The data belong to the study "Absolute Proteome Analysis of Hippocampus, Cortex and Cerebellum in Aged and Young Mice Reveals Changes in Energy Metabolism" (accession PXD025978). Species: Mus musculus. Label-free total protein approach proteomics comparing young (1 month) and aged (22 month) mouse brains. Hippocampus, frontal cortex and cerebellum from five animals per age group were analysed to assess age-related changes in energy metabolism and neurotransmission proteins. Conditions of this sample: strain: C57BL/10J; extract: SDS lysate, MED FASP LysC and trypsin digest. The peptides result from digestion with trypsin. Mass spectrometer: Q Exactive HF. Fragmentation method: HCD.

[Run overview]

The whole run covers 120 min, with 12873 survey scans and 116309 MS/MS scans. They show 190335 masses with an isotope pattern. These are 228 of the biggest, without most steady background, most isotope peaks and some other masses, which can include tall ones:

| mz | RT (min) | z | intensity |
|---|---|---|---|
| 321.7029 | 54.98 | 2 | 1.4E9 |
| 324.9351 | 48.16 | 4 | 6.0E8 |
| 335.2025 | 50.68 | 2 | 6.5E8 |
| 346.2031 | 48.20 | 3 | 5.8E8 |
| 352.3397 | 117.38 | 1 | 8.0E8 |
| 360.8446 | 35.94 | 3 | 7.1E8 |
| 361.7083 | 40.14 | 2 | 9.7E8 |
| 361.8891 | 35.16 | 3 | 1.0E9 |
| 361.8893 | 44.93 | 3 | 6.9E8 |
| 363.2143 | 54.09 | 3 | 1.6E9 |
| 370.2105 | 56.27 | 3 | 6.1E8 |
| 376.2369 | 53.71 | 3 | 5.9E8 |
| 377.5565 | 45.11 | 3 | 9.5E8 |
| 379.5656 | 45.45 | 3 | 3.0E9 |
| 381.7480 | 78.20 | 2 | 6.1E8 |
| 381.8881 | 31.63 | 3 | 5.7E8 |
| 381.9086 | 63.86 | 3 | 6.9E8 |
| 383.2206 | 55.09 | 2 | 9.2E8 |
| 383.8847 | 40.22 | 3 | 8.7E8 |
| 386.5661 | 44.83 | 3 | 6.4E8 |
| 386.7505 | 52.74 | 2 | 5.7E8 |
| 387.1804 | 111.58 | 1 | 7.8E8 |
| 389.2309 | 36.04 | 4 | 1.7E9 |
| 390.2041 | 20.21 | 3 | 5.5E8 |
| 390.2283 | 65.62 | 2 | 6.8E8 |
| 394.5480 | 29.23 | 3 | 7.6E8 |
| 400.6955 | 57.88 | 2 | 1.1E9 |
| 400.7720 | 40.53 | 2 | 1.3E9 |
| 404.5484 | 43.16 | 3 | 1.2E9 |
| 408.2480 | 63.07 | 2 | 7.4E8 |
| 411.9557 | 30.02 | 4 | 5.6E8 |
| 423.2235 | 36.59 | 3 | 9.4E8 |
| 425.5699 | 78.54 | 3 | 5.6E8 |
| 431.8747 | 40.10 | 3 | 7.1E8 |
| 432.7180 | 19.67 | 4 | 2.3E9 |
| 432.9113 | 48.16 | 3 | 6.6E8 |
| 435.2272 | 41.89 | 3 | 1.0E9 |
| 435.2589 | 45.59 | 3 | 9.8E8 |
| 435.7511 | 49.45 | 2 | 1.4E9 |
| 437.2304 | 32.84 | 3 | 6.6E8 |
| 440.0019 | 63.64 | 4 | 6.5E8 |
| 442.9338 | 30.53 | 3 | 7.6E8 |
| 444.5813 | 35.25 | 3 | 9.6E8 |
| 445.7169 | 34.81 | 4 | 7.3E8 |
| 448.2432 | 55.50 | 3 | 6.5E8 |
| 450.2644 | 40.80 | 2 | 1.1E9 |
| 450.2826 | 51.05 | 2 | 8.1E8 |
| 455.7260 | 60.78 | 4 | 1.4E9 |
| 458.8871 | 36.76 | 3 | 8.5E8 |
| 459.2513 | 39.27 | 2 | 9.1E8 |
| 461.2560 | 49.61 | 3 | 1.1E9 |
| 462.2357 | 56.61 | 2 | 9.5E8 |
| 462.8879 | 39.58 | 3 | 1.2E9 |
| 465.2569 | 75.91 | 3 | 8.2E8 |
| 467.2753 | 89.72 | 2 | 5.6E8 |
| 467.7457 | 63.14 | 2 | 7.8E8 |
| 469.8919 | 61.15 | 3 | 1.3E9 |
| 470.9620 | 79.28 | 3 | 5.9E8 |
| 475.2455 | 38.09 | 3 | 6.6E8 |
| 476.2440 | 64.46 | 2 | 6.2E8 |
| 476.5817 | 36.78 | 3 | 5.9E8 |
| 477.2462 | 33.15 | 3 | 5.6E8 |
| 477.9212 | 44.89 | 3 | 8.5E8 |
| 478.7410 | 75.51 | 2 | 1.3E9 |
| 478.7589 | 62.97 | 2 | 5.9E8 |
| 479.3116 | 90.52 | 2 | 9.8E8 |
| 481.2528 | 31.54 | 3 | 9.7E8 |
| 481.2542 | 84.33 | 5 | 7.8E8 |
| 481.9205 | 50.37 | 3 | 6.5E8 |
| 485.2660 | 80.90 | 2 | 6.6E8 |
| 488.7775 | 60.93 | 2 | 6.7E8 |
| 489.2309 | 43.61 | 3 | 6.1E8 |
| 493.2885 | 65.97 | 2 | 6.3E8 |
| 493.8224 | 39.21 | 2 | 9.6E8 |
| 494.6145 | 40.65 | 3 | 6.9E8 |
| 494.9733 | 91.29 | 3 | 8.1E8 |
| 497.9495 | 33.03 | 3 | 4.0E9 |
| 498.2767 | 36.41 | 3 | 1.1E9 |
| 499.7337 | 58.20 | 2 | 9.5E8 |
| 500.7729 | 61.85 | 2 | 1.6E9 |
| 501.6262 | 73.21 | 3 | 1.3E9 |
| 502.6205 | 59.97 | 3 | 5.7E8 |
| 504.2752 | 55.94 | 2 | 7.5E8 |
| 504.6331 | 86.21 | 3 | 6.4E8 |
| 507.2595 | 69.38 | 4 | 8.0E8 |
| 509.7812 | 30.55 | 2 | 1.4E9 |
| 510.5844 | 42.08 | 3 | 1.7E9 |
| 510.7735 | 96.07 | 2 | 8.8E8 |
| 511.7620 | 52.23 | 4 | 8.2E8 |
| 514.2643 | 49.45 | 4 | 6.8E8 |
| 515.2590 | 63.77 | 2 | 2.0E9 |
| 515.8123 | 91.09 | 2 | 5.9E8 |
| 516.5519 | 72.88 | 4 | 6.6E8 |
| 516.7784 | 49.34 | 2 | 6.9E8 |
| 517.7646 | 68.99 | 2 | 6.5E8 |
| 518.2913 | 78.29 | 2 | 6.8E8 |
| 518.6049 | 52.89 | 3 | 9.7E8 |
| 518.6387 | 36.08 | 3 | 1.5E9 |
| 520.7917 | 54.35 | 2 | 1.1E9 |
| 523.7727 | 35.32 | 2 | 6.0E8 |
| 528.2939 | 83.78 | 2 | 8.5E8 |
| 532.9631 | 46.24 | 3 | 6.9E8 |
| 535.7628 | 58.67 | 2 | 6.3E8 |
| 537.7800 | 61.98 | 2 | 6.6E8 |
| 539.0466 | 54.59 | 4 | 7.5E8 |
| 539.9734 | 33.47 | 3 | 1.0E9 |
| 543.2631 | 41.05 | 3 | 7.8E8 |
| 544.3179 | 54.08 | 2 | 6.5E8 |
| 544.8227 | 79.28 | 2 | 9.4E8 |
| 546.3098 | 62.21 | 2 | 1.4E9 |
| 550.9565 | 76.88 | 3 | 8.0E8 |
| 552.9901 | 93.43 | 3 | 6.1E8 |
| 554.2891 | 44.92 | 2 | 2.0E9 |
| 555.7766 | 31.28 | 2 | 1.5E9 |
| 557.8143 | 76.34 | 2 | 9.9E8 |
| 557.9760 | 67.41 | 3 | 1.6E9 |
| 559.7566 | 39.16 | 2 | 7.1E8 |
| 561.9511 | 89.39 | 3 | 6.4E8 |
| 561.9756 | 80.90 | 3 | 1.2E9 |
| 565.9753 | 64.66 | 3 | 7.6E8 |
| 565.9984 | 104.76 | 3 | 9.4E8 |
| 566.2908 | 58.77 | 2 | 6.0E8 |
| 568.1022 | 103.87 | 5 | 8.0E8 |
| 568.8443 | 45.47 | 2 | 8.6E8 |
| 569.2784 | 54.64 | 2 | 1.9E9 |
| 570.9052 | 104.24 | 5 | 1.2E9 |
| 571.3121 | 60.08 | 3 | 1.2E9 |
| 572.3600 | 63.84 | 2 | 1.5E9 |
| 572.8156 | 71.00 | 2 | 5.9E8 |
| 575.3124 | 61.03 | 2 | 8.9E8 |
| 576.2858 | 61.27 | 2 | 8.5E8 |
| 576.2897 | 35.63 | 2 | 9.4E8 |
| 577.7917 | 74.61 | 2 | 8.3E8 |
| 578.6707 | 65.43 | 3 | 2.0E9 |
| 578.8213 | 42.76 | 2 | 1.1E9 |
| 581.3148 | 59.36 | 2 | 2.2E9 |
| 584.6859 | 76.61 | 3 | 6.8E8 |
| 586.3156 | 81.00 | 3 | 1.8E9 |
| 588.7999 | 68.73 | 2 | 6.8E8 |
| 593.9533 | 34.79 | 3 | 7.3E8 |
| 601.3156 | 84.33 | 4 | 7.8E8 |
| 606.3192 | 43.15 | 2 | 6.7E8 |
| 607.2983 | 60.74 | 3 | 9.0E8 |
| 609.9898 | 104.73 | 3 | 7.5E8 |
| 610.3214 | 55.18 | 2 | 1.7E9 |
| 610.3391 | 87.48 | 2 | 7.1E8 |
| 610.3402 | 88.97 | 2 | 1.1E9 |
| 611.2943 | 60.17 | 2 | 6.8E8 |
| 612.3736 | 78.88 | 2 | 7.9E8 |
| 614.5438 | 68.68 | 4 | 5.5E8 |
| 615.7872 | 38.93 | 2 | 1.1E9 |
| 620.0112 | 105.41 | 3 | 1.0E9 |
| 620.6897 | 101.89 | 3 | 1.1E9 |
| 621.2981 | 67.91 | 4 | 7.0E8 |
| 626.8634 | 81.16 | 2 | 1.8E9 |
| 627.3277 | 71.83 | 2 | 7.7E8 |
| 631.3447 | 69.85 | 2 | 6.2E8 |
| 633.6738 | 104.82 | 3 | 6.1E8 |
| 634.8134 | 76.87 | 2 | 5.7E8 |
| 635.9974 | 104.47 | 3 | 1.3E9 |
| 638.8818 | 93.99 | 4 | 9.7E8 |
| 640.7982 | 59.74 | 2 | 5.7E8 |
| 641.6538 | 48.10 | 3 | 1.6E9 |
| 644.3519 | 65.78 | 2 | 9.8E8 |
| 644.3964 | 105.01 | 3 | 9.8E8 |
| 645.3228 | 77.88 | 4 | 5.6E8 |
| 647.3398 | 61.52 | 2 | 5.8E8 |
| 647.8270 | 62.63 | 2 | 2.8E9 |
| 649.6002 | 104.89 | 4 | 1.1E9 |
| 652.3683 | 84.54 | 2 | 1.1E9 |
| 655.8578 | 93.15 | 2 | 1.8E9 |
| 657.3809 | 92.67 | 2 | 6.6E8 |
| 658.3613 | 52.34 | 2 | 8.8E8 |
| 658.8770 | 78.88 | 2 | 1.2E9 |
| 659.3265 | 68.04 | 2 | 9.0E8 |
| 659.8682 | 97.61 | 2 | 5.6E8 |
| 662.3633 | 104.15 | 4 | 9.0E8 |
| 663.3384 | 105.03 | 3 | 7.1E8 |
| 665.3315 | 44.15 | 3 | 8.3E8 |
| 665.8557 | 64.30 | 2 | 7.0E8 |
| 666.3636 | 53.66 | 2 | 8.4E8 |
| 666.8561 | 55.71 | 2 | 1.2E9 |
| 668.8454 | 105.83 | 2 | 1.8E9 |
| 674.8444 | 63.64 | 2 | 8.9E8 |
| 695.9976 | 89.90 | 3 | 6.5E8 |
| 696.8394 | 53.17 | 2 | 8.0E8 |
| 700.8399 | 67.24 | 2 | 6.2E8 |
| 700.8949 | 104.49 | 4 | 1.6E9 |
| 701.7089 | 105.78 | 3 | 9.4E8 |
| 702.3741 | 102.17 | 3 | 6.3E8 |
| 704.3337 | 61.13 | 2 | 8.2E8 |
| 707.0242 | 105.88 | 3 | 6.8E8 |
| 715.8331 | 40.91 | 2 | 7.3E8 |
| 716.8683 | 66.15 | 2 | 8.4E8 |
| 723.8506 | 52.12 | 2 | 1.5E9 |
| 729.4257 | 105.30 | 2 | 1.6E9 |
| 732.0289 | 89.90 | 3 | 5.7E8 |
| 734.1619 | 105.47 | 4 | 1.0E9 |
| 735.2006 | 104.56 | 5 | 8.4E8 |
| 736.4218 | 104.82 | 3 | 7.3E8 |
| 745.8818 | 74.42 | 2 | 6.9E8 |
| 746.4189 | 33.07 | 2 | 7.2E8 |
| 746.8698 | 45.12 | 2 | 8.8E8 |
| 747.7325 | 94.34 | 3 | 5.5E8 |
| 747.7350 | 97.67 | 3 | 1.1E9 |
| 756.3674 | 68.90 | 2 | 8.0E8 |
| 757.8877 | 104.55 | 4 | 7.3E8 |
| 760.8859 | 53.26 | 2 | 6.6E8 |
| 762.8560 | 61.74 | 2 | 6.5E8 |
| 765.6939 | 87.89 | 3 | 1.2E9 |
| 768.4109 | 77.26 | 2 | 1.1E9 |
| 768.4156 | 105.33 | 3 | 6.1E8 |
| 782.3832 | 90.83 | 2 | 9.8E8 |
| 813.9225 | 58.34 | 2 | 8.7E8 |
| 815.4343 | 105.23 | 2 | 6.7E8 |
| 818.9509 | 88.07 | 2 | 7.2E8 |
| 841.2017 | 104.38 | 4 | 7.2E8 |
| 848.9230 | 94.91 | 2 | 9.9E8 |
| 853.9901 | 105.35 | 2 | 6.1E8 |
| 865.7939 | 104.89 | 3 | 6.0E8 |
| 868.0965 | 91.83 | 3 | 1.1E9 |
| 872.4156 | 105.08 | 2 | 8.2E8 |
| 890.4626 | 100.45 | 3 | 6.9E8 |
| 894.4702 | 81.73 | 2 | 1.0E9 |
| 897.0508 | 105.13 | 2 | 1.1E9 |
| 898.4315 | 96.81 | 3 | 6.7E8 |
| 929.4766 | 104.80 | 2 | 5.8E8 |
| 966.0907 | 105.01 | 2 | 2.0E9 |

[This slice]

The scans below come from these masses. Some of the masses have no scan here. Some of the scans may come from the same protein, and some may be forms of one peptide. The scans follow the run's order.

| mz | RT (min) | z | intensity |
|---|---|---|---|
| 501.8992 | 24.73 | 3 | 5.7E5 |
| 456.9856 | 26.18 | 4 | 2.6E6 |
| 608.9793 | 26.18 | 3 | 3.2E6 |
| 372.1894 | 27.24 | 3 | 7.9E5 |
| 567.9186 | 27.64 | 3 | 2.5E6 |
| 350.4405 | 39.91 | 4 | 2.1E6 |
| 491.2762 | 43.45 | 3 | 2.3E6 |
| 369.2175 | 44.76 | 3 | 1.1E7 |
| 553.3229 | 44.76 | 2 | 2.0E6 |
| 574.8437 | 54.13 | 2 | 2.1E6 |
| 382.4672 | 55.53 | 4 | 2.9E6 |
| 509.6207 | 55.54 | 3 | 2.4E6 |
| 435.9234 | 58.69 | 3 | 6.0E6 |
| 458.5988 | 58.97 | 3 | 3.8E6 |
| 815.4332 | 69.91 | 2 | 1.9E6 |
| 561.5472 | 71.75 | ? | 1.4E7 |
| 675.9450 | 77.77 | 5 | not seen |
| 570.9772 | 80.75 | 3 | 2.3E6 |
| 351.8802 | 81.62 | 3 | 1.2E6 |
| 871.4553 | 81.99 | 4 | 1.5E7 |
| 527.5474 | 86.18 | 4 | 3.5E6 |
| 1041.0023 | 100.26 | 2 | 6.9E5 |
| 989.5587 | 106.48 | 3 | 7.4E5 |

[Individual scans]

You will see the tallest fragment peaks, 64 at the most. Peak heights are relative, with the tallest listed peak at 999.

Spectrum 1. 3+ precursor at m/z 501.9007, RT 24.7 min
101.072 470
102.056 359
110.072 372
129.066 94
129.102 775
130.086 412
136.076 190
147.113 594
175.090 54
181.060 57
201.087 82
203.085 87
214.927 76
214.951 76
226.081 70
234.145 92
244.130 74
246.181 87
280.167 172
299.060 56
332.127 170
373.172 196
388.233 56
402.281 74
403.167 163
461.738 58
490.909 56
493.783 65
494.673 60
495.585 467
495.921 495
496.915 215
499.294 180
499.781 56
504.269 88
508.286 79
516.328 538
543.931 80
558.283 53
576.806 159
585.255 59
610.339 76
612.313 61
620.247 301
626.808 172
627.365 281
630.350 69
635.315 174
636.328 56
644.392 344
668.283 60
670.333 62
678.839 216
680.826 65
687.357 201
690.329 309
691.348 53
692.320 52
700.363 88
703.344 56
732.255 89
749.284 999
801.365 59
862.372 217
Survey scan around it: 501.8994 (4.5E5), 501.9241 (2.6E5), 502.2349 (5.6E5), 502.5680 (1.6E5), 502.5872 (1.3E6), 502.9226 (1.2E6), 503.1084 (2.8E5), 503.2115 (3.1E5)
Peaks accounted for: y1-H2O at 129.10 | y1 at 147.11 | imm. Q at 101.07 | y1-NH3 at 130.09 | imm. E at 102.06 | y6 at 690.33 | b3 at 373.17 | y4 at 504.27 | y2 at 246.18 | b2 at 244.13 | b6-H2O at 668.28 | b5 at 585.26 | y7-NH3 at 801.37 | y5-NH3 at 558.28
Top candidate: DKEPDTQDAEEVK 99%

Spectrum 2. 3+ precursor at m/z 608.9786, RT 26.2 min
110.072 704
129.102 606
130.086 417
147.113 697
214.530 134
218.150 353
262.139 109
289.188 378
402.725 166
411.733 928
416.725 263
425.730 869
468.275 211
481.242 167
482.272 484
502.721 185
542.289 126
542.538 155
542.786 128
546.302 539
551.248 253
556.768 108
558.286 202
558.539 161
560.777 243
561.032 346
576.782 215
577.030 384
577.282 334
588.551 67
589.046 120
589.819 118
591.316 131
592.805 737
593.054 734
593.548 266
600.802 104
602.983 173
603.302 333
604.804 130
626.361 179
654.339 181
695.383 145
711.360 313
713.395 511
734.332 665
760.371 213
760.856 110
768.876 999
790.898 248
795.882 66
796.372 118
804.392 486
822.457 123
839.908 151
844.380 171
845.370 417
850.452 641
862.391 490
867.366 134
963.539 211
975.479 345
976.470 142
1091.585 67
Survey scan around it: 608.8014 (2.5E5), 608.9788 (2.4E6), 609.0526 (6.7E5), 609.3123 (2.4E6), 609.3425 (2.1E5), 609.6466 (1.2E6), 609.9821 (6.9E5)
Peaks accounted for: b13^2+ at 768.88 | b7^2+ at 425.73 | imm. H at 110.07 | y1 at 147.11 | y7 at 734.33 | b7 at 850.45 | y1-H2O at 129.10 | b9^2+ at 546.30 | b6 at 713.40 | y8 at 862.39 | b14^2+ at 804.39 | b8^2+ at 482.27 | y1-NH3 at 130.09 | y8-NH3 at 845.37 | y3 at 289.19 | y2 at 218.15 | y9 at 975.48 | precursor-NH3^3+ at 603.30 | b12^2+ at 711.36 | b7-H2O^2+ at 416.73 | b8 at 963.54 | b11^2+ at 654.34 | b5 at 626.36 | y8-H2O at 844.38 | b15^2+ at 839.91 | b6-H2O at 695.38 | a7 at 822.46 | b10^2+ at 589.82 | y10^2+ at 556.77 | b14-NH3^2+ at 795.88
Top candidate: VQRELSHLQSENDAAK 99%

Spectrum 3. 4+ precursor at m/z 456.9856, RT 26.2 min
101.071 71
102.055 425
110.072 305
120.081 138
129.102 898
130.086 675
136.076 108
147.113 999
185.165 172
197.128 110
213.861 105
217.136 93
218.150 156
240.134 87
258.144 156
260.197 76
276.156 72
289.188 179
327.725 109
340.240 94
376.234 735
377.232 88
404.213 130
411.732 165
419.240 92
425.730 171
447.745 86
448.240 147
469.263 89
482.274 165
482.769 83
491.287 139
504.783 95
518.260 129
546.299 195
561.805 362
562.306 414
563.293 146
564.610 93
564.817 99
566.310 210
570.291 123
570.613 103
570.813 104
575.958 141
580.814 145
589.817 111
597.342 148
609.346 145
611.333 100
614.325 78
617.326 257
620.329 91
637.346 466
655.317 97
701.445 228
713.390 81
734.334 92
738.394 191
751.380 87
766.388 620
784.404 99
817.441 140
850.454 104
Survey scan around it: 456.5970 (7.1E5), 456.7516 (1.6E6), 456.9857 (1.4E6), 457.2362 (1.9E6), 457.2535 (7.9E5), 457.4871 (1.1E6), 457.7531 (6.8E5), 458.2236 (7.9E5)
The same neutral mass as scan 2, at another charge and at about the same time. Recurring here: that scan's b7^2+, b8^2+, b9^2+, b10^2+, y1, y2, y3 and y7.
Peaks accounted for: y1 at 147.11 | y1-H2O at 129.10 | y1-NH3 at 130.09 | imm. E at 102.06 | imm. H at 110.07 | b9^2+ at 546.30 | y3 at 289.19 | b7^2+ at 425.73 | b8^2+ at 482.27 | y2 at 218.15 | b10-H2O^2+ at 580.81 | y15^3+ at 575.96 | y4 at 404.21 | y5 at 518.26 | b10^2+ at 589.82 | b7 at 850.45 | y7 at 734.33 | b6 at 713.39 | imm. Q at 101.07
Top candidate: VQRELSHLQSENDAAK 99%

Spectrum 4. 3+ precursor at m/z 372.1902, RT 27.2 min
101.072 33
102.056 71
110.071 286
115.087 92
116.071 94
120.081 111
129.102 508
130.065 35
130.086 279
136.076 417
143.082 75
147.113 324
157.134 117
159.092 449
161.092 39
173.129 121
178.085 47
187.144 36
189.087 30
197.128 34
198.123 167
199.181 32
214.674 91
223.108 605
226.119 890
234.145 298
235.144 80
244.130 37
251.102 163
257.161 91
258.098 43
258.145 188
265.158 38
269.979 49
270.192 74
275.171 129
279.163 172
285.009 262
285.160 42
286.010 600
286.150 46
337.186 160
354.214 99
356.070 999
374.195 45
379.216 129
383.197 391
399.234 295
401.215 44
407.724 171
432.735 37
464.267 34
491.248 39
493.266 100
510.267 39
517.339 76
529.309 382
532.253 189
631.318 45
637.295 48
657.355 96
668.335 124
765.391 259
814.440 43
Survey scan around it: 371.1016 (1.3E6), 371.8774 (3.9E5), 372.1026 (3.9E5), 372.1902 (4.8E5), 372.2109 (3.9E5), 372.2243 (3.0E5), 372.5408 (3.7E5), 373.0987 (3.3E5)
Peaks accounted for: a2 at 223.11 | y1-H2O at 129.10 | imm. Y at 136.08 | y6^2+ at 383.20 | y1 at 147.11 | y2 at 234.15 | y1-NH3 at 130.09 | y6 at 765.39 | internal PYRD at 532.25 | b2 at 251.10 | y5 at 668.34 | y6-H2O^2+ at 374.20 | y7^2+ at 432.74
Top candidate: SYVPYRDSK 99%

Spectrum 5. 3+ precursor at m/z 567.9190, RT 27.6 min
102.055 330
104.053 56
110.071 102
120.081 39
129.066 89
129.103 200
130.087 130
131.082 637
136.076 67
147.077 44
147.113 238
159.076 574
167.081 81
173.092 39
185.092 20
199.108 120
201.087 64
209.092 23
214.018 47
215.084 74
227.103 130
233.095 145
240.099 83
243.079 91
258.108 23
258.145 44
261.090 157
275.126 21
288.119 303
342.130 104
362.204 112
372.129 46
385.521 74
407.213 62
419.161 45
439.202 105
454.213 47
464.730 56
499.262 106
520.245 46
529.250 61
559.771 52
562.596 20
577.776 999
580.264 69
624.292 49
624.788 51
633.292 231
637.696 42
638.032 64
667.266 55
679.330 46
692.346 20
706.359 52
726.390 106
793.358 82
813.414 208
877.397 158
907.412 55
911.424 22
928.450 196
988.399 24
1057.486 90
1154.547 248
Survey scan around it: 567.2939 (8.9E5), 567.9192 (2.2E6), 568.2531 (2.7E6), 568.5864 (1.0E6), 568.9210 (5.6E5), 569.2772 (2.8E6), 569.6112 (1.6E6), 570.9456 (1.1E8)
Peaks accounted for: y11^2+ at 577.78 | a2 at 131.08 | b2 at 159.08 | imm. E at 102.06 | b3 at 288.12 | y11 at 1154.55 | y1 at 147.11 | y12-H2O^2+ at 633.29 | y8 at 813.41 | y1-H2O at 129.10 | y9 at 928.45 | internal EM at 261.09 | internal EM-CO at 233.10 | y1-NH3 at 130.09 | internal EP at 227.10 | internal EP-CO at 199.11 | y3 at 362.20 | y4 at 499.26 | y7 at 726.39 | internal PED at 342.13 | imm. H at 110.07 | internal EM-H2O at 243.08 | y10 at 1057.49 | internal AE at 201.09 | y8^2+ at 407.21 | y10^2+ at 529.25 | imm. M at 104.05 | y9^2+ at 464.73 | y10-H2O^2+ at 520.25 | b4 at 419.16 | y2-NH3 at 258.15 | y3-NH3^2+ at 173.09 | internal EP-H2O at 209.09 | y9-NH3 at 911.42
Top candidate: SAEMEPEDSGGIHSQK 99%

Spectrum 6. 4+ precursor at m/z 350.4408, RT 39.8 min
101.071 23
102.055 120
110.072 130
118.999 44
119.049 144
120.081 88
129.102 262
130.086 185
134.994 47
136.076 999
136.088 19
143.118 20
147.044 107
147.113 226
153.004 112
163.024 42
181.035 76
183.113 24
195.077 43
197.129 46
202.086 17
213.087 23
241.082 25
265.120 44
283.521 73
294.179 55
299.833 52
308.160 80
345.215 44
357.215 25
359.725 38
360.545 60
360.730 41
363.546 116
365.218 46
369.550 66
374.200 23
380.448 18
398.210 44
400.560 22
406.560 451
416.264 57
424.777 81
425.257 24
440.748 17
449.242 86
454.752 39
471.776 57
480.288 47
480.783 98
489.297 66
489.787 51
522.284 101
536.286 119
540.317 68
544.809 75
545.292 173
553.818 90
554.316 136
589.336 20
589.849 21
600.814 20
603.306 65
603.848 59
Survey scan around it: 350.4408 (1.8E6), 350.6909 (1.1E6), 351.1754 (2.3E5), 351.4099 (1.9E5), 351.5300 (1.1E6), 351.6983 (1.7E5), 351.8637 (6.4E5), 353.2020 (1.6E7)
Peaks accounted for: imm. Y at 136.08 | y1-H2O at 129.10 | y1 at 147.11 | y1-NH3 at 130.09 | b8^2+ at 545.29 | imm. E at 102.06 | b8-H2O^2+ at 536.29 | y7-NH3^2+ at 480.78 | y8^2+ at 553.82 | y6^2+ at 424.78 | y8-H2O^2+ at 544.81 | y6^3+ at 283.52 | y8^3+ at 369.55 | y7^2+ at 489.30 | y6-NH3^2+ at 416.26 | y7-H2O^2+ at 480.29 | a2 at 265.12 | y5-NH3^2+ at 359.73
Top candidate: YEEEIRRLYK 80%

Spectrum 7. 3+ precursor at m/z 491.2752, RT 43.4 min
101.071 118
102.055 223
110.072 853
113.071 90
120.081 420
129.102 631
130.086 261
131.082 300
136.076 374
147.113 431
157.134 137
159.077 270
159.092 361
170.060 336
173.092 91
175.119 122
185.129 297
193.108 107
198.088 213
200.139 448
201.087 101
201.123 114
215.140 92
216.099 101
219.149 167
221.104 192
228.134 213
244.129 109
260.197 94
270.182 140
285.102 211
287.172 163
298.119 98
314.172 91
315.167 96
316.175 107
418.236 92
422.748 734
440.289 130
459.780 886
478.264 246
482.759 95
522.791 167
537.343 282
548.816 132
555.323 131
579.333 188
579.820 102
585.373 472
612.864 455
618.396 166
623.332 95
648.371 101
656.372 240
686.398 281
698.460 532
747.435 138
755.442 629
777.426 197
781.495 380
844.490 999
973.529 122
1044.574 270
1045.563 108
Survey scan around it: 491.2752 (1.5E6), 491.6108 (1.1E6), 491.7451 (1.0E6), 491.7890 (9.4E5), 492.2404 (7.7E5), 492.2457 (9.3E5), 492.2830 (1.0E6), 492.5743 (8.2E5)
Peaks accounted for: y7 at 844.49 | y7^2+ at 422.75 | y1-H2O at 129.10 | y3-NH3^2+ at 200.14 | y1 at 147.11 | a2 at 131.08 | b2 at 159.08 | y9 at 1044.57 | y1-NH3 at 130.09 | y8-H2O^2+ at 478.26 | imm. E at 102.06 | b3-H2O at 198.09 | y10^2+ at 579.33 | y9^2+ at 522.79 | y5 at 618.40 | a4 at 287.17 | internal GVI at 270.18 | y6 at 747.44 | y8 at 973.53 | internal SGV at 244.13 | b3 at 216.10 | y12-H2O^2+ at 648.37 | b4 at 315.17 | y2 at 260.20 | internal IAE at 314.17
Top candidate: ASGVIAEPETTRIK 99%

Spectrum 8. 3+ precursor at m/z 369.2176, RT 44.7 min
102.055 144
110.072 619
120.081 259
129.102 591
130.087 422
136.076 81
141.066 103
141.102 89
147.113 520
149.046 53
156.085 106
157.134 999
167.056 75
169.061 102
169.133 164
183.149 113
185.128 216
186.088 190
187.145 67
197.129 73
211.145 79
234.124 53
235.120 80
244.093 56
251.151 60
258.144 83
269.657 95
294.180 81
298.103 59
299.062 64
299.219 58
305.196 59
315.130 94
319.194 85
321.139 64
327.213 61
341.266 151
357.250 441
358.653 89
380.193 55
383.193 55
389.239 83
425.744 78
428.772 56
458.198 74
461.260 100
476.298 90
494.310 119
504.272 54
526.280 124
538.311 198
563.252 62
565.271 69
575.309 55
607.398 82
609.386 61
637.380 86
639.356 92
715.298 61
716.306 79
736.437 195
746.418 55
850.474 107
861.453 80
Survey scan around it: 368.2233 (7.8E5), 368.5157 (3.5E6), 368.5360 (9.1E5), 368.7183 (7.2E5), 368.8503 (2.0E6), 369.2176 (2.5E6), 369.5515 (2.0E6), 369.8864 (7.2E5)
Peaks accounted for: a2 at 157.13 | imm. H at 110.07 | y1-H2O at 129.10 | y1 at 147.11 | y3 at 357.25 | y1-NH3 at 130.09 | b2 at 185.13 | y6 at 736.44 | internal AN at 186.09 | imm. E at 102.06 | y4 at 494.31 | internal PI-CO at 183.15 | y7 at 850.47 | y8^2+ at 461.26 | internal ANE at 315.13 | y4-H2O at 476.30 | y5 at 607.40 | internal HP at 235.12 | internal PI at 211.15 | y7^2+ at 425.74 | internal LH at 251.15 | internal NE at 244.09 | internal ELH at 380.19
Top candidate: ALANELHPIK 99%

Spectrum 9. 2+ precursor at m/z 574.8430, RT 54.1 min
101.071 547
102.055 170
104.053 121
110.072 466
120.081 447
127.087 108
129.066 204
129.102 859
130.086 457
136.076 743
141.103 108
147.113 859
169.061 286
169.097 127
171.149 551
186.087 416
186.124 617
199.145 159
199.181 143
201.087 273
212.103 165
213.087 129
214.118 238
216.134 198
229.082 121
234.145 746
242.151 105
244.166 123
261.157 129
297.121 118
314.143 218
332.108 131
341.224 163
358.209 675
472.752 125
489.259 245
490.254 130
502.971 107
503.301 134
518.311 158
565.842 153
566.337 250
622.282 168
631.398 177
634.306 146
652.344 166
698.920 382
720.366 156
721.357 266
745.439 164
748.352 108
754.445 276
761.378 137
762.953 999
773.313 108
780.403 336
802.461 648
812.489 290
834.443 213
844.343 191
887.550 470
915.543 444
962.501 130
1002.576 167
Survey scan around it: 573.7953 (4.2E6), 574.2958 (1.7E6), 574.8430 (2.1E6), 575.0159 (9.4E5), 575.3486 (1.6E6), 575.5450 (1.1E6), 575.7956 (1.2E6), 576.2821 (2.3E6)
Peaks accounted for: y1-H2O at 129.10 | y1 at 147.11 | y2 at 234.15 | b7 at 802.46 | a8 at 887.55 | y1-NH3 at 130.09 | imm. F at 120.08 | b8 at 915.54 | precursor-NH3^2+ at 566.34 | y2-H2O at 216.13 | b5 at 631.40 | b9 at 1002.58 | b6 at 745.44 | b4 at 518.31 | precursor-H2O^2+ at 565.84
Top candidate: RTLFINGISK 99%

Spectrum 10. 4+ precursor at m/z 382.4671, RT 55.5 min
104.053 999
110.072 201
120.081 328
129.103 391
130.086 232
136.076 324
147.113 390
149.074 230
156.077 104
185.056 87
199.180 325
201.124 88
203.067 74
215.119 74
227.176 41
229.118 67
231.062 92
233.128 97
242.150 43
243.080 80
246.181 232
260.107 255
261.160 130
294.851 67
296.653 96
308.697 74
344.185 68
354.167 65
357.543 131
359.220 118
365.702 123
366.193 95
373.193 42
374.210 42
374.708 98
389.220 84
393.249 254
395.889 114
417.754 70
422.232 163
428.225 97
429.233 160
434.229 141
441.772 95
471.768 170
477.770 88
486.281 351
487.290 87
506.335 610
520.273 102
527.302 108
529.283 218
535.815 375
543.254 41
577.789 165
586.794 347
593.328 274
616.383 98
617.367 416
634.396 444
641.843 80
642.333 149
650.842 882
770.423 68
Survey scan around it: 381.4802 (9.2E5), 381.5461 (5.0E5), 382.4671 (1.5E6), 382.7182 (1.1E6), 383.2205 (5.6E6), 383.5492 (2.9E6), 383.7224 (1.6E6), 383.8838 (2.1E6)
Peaks accounted for: y10^2+ at 650.84 | y1-H2O at 129.10 | y1 at 147.11 | y8^2+ at 535.82 | y7^2+ at 486.28 | imm. F at 120.08 | a2 at 199.18 | y9^2+ at 593.33 | y1-NH3 at 130.09 | imm. H at 110.07 | y10-NH3^2+ at 642.33 | y10^3+ at 434.23 | y8^3+ at 357.54 | y9^3+ at 395.89 | y8-NH3^2+ at 527.30 | y7-NH3^2+ at 477.77 | y10-H2O^2+ at 641.84 | y6^2+ at 417.75 | b2 at 227.18
Top candidate: LIDDVHRLFRDK 99%

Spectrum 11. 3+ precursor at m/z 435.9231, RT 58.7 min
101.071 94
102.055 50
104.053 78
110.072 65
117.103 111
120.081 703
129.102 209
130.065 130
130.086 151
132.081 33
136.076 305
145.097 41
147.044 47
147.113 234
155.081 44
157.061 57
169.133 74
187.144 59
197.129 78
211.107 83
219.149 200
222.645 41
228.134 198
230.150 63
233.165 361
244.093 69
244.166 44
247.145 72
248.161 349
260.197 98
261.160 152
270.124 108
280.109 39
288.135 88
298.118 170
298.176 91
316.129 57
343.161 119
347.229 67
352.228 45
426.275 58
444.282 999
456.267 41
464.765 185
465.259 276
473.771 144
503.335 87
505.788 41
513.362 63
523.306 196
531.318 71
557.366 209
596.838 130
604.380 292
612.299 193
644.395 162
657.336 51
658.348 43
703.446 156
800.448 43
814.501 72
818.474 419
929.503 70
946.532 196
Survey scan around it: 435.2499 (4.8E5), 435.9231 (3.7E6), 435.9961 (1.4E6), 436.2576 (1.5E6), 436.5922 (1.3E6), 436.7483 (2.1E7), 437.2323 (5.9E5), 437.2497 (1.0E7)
Peaks accounted for: imm. F at 120.08 | y7 at 818.47 | a2 at 233.17 | y5 at 604.38 | y8-NH3^2+ at 465.26 | y1 at 147.11 | y1-H2O at 129.10 | internal FV-CO at 219.15 | internal VQ at 228.13 | y8 at 946.53 | y9^2+ at 523.31 | y8-H2O^2+ at 464.77 | y6 at 703.45 | b2 at 261.16 | y1-NH3 at 130.09 | y8^2+ at 473.77 | y10^2+ at 596.84 | internal VQD at 343.16 | imm. Q at 101.07 | y4 at 503.34 | internal FV at 247.15 | y8-NH3 at 929.50 | internal QD at 244.09 | y6^2+ at 352.23
Top candidate: LFVQDVTTRVK 99%

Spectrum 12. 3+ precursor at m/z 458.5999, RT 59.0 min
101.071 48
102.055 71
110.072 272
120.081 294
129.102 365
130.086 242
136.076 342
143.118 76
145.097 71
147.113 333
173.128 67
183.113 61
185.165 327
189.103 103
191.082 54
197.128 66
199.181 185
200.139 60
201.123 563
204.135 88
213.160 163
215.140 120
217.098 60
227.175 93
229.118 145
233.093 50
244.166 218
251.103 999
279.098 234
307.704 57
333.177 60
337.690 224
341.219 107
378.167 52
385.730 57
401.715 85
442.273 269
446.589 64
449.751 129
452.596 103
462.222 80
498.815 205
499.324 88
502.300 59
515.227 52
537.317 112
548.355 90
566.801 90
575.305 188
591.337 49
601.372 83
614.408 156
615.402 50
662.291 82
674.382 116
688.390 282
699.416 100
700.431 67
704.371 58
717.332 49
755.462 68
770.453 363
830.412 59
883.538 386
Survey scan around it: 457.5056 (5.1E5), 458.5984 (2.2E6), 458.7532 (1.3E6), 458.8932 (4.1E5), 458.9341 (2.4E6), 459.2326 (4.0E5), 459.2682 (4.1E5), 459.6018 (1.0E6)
Peaks accounted for: a2 at 251.10 | y8 at 883.54 | y1-H2O at 129.10 | y7 at 770.45 | imm. Y at 136.08 | y1 at 147.11 | internal VI-CO at 185.17 | y1-NH3 at 130.09 | b2 at 279.10 | y2 at 244.17 | y9^2+ at 498.82 | internal IL-CO at 199.18 | internal VI at 213.16 | y3 at 341.22 | precursor-H2O^3+ at 452.60 | y6 at 699.42 | internal IL at 227.18 | y10^2+ at 548.36 | y7^2+ at 385.73 | b3 at 378.17
Top candidate: DYVILATRTPPK 99%

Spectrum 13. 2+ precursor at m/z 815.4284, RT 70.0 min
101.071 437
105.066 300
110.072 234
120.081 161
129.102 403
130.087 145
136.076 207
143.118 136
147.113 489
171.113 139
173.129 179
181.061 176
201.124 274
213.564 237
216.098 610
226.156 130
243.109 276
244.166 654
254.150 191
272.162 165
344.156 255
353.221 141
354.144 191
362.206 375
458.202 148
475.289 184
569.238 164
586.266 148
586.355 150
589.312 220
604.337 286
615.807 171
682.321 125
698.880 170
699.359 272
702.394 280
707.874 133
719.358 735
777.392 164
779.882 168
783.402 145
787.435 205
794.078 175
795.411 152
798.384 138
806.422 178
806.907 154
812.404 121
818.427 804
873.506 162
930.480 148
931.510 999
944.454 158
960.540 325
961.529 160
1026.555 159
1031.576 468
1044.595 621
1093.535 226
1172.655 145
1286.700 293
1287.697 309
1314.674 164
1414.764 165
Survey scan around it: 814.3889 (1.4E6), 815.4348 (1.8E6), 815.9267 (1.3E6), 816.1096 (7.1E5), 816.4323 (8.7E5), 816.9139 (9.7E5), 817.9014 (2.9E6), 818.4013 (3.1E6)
Peaks accounted for: y8 at 931.51 | y7 at 818.43 | y6 at 719.36 | y9 at 1044.60 | b2 at 216.10 | y1 at 147.11 | imm. Q at 101.07 | y1-H2O at 129.10 | y3 at 362.21 | y11 13C at 1287.70 | y11 at 1286.70 | y5 at 604.34 | internal QN at 243.11 | internal LS at 201.12 | y12-NH3^2+ at 699.36 | b3 at 344.16 | y4 at 475.29 | internal LS-CO at 173.13 | precursor-H2O^2+ at 806.42 | y12-H2O^2+ at 698.88 | y12 at 1414.76 | b5-NH3 at 569.24 | precursor-NH3^2+ at 806.91 | b7-NH3 at 795.41 | b5 at 586.27 | b4 at 458.20 | y1-NH3 at 130.09 | y10 at 1172.66 | y12^2+ at 707.87 | b6-NH3 at 682.32
Top candidate: SQQNQLLVDELSQK 99%

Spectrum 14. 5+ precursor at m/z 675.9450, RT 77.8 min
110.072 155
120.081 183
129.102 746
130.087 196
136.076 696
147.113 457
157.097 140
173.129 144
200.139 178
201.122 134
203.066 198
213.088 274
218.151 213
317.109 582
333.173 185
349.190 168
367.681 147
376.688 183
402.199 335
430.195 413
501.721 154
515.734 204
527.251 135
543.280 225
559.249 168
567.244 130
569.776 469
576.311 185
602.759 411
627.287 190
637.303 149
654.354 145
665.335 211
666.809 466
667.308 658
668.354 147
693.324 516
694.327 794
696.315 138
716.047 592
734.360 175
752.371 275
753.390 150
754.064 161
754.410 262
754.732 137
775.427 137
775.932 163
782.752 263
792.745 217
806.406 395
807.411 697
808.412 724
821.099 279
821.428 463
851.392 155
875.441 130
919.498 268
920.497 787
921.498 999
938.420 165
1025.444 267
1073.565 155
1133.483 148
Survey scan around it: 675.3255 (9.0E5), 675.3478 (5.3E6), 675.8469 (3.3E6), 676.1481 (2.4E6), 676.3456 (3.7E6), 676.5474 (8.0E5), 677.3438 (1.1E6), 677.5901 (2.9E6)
Peaks accounted for: y1-H2O at 129.10 | imm. Y at 136.08 | y19^3+ at 716.05 | y22^3+ 13C at 821.43 | y1 at 147.11 | y22^3+ at 821.10 | b6 at 752.37 | y21^3+ at 782.75 | b5 at 665.34 | b8^2+ at 515.73 | y1-NH3 at 130.09 | b5^2+ at 333.17 | b6^2+ at 376.69 | b6-H2O at 734.36 | b9^2+ at 559.25 | y19^2+ at 1073.57 | imm. H at 110.07 | b6-H2O^2+ at 367.68 | y23^3+ at 875.44
Top candidate: RHLEESYDSLSDELARLQAHETVHEVALK 90%

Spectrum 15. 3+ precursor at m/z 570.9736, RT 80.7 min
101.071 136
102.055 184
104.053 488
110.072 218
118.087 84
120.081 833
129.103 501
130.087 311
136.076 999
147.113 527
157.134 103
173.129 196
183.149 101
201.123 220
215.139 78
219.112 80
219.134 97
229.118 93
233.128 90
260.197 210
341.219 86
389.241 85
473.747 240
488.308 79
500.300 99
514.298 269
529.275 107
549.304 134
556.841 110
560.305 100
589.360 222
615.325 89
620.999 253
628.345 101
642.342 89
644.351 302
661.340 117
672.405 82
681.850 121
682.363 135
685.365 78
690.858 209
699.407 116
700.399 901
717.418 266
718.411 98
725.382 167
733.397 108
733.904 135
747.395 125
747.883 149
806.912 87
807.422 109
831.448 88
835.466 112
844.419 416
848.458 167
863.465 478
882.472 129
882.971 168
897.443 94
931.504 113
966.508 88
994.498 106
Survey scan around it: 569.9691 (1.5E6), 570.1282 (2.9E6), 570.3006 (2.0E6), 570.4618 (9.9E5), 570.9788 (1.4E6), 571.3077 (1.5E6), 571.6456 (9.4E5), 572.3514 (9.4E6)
Peaks accounted for: imm. Y at 136.08 | b6 at 700.40 | y1 at 147.11 | y1-H2O at 129.10 | imm. M at 104.05 | b7 at 863.47 | y1-NH3 at 130.09 | y6 at 717.42 | y5 at 589.36 | y2 at 260.20 | imm. E at 102.06 | y7 at 848.46 | imm. Q at 101.07 | y6-H2O at 699.41 | a7 at 835.47 | b8 at 994.50 | a8 at 966.51 | y3 at 389.24 | a6 at 672.41 | y4 at 488.31
Top candidate: IRSLTEYMQTVELK 99%

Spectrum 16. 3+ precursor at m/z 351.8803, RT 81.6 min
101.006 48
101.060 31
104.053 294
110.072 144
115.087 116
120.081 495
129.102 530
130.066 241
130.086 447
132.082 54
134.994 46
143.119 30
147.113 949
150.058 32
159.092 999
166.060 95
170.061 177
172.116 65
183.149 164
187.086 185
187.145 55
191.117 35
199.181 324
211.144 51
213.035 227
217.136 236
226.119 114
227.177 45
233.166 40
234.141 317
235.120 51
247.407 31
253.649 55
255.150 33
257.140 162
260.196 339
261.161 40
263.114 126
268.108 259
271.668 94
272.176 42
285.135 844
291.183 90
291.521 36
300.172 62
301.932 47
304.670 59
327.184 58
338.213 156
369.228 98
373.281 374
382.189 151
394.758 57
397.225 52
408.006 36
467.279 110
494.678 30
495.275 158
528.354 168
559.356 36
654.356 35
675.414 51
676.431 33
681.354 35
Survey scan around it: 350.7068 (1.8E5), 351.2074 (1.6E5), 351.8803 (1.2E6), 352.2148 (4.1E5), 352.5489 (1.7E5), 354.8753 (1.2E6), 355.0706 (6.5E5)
Peaks accounted for: imm. W at 159.09 | y1 at 147.11 | b2 at 285.14 | y1-H2O at 129.10 | imm. F at 120.08 | y1-NH3 at 130.09 | y3 at 373.28 | y2 at 260.20 | internal LI-CO at 199.18 | internal PL-CO at 183.15 | a2 at 257.14 | b4 at 495.28 | b3 at 382.19 | imm. H at 110.07 | a4 at 467.28 | y4-NH3^2+ at 271.67 | internal LW at 300.17 | y3^2+ at 187.15 | internal PLW at 397.23 | internal PL at 211.14 | internal HP at 235.12 | internal LI at 227.18 | internal LW-CO at 272.18 | y4 at 559.36 | b5 at 681.35
Top candidate: FHPLWLIK 99%

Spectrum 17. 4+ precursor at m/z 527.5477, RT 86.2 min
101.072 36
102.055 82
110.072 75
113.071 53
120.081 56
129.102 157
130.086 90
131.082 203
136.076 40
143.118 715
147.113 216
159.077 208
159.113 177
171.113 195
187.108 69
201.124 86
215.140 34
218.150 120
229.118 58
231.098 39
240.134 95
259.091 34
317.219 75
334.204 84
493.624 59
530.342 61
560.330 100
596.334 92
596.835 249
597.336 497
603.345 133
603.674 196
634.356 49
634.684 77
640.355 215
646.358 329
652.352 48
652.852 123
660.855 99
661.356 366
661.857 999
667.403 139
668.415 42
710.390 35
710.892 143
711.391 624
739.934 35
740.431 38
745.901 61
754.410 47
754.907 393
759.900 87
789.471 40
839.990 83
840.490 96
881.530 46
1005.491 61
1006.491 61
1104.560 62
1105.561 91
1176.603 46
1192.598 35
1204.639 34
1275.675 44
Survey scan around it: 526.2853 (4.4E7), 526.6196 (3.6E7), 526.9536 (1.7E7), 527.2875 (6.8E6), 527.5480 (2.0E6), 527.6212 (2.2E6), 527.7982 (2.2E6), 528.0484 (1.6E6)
Peaks accounted for: a2 at 143.12 | y16^3+ at 646.36 | y1 at 147.11 | y15^3+ 13C at 603.67 | b2 at 171.11 | y1-H2O at 129.10 | y5 at 667.40 | y15^3+ at 603.35 | y14^3+ at 560.33 | y14^2+ 13C at 840.49 | y1-NH3 at 130.09 | y5^2+ at 334.20 | y14^2+ at 839.99 | imm. E at 102.06 | imm. H at 110.07 | y4 at 530.34 | y12^3+ at 493.62 | y7 at 881.53 | y13^2+ at 789.47 | y12^2+ 13C at 740.43 | imm. Q at 101.07 | y12^2+ at 739.93
Top candidate: GLEETVARELQTLHNLRK 99%

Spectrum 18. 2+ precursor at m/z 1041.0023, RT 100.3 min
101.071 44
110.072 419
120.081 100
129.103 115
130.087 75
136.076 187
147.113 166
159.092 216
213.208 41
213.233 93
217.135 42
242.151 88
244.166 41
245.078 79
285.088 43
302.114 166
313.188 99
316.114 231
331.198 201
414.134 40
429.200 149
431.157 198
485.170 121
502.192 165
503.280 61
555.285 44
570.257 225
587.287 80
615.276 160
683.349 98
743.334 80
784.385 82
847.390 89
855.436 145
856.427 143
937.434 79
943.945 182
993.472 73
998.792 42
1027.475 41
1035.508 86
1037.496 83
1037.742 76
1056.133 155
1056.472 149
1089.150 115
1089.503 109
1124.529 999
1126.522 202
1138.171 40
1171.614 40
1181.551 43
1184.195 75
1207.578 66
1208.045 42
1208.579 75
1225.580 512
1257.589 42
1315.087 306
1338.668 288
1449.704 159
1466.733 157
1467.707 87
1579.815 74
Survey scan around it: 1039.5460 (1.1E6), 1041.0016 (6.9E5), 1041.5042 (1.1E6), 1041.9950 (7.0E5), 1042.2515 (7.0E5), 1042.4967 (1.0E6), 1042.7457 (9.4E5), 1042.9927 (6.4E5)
Peaks accounted for: y10 at 1124.53 | y11 at 1225.58 | y12 at 1338.67 | internal DEA at 316.11 | y4 at 570.26 | imm. W at 159.09 | b3 at 431.16 | imm. Y at 136.08 | y1 at 147.11 | b2 at 302.11 | b4 at 502.19 | b5 at 615.28 | y13-NH3 at 1449.70 | y13 at 1466.73 | internal DEAL at 429.20 | y7 at 855.44 | b7 at 856.43 | y1-H2O at 129.10 | internal ALQ at 313.19 | y5 at 683.35 | internal LQ at 242.15 | b9-NH3 at 1037.50 | y6 at 784.39 | a5 at 587.29 | b6 at 743.33 | internal DE at 245.08 | b11-H2O at 1208.58 | y1-NH3 at 130.09 | y14 at 1579.82 | y11-H2O at 1207.58 | imm. Q at 101.07 | y9 at 1027.48
Top candidate: WDEALQLTPGDATLYEMK 99%

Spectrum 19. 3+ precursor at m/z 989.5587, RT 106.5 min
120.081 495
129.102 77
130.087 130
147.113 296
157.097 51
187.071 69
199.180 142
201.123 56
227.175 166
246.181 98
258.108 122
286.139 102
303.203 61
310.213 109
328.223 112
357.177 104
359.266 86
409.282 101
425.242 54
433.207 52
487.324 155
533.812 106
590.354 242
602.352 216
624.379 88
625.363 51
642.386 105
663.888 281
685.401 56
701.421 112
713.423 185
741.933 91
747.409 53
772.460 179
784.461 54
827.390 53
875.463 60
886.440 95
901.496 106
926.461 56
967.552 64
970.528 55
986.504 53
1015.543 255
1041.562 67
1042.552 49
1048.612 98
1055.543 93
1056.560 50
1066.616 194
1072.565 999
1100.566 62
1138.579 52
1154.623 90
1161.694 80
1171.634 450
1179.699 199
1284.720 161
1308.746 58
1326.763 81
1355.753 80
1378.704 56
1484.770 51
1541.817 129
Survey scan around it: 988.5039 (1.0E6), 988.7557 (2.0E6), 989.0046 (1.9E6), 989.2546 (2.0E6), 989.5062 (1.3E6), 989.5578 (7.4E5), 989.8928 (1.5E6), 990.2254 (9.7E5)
Peaks accounted for: y10 at 1072.57 | imm. F at 120.08 | y11 at 1171.63 | y1 at 147.11 | y9 at 1015.54 | y5 at 602.35 | b11 at 1179.70 | b10 at 1066.62 | y7 at 772.46 | b2 at 227.18 | y12 at 1284.72 | y4 at 487.32 | a2 at 199.18 | y1-NH3 at 130.09 | y15 at 1541.82 | internal GEA at 258.11 | y6 at 701.42 | b3 at 328.22 | b3-H2O at 310.21 | y8 at 901.50 | b6 at 642.39 | internal DQL at 357.18 | internal VGE at 286.14 | b4-H2O at 409.28 | y2 at 246.18 | b10-H2O at 1048.61 | y10-NH3 at 1055.54 | y3 at 359.27 | b12 at 1326.76 | y13 at 1355.75 | b11-H2O at 1161.69 | y1-H2O at 129.10 | internal GE at 187.07 | b9 at 967.55 | b12-H2O at 1308.75 | internal TV at 201.12 | internal PDLV at 425.24 | internal FVGE at 433.21 | internal VG at 157.10
Top candidate: LITVNTPDLVLFVGEALVGNEAVDQLVK 99%
Likely co-fragmented peptide: RGTGGVDTAAVGGVFDVSNADRLGFSEVELVQMVVDGVK, charge 4, m/z 988.51; its peaks: y3 at 303.20 | y7 at 747.41 | y8 at 875.46 | b10 at 886.44

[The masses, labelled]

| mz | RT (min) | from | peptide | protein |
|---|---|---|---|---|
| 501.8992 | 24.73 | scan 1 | DKEPDTQDAEEVK | Kif5a |
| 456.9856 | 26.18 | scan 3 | VQRELSHLQSENDAAK | Kif5a |
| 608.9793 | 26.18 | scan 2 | VQRELSHLQSENDAAK | Kif5a |
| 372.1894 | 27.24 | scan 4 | SYVPYRDSK | Kif5a |
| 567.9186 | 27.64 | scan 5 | SAEMEPEDSGGIHSQK | Kif5a |
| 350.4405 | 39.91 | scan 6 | YEEEIRRLYK (uncertain) | Kif5a, if the peptide is right |
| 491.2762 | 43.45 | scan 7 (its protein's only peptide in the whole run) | ASGVIAEPETTRIK | Ppm1k (rests on one peptide) |
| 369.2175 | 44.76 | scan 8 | ALANELHPIK | Ajm1 |
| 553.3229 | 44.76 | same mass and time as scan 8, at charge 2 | ALANELHPIK | Ajm1 |
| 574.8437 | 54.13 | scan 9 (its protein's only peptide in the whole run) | RTLFINGISK | Tmem63b (rests on one peptide) |
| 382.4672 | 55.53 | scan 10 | LIDDVHRLFRDK | Srpra |
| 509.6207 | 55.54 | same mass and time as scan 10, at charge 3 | LIDDVHRLFRDK | Srpra |
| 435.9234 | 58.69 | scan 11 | LFVQDVTTRVK | Kif5a |
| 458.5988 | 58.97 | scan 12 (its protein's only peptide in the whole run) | DYVILATRTPPK | Odr4 (rests on one peptide) |
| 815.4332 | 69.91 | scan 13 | SQQNQLLVDELSQK | Kif5a |
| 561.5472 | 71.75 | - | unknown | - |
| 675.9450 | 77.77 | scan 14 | RHLEESYDSLSDELARLQAHETVHEVALK | Kif5a |
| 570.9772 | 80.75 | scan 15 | IRSLTEYMQTVELK | Kif5a |
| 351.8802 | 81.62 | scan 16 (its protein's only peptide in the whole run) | FHPLWLIK | Fars2 (rests on one peptide) |
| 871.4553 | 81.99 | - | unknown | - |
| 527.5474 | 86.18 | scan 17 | GLEETVARELQTLHNLRK | Kif5a |
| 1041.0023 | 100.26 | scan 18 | WDEALQLTPGDATLYEMK | Ttc33 |
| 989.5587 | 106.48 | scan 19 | LITVNTPDLVLFVGEALVGNEAVDQLVK | Srpra |

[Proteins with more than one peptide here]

- Scans 1, 2, 3, 4, 5, 11, 13, 14, 15 and 17: 9 peptides of Kinesin heavy chain isoform 5A (Kif5a, P33175). These scans cover residues 275-283, 466-481, 509-522, 640-653, 655-696, 782-810 and 812-827 of its 1027 residues. Scan 6 may belong here too.
- Scans 10 and 19: 2 peptides of Signal recognition particle receptor subunit alpha (Srpra, Q9DBG7). These scans cover residues 82-93 and 536-563 of its 636 residues.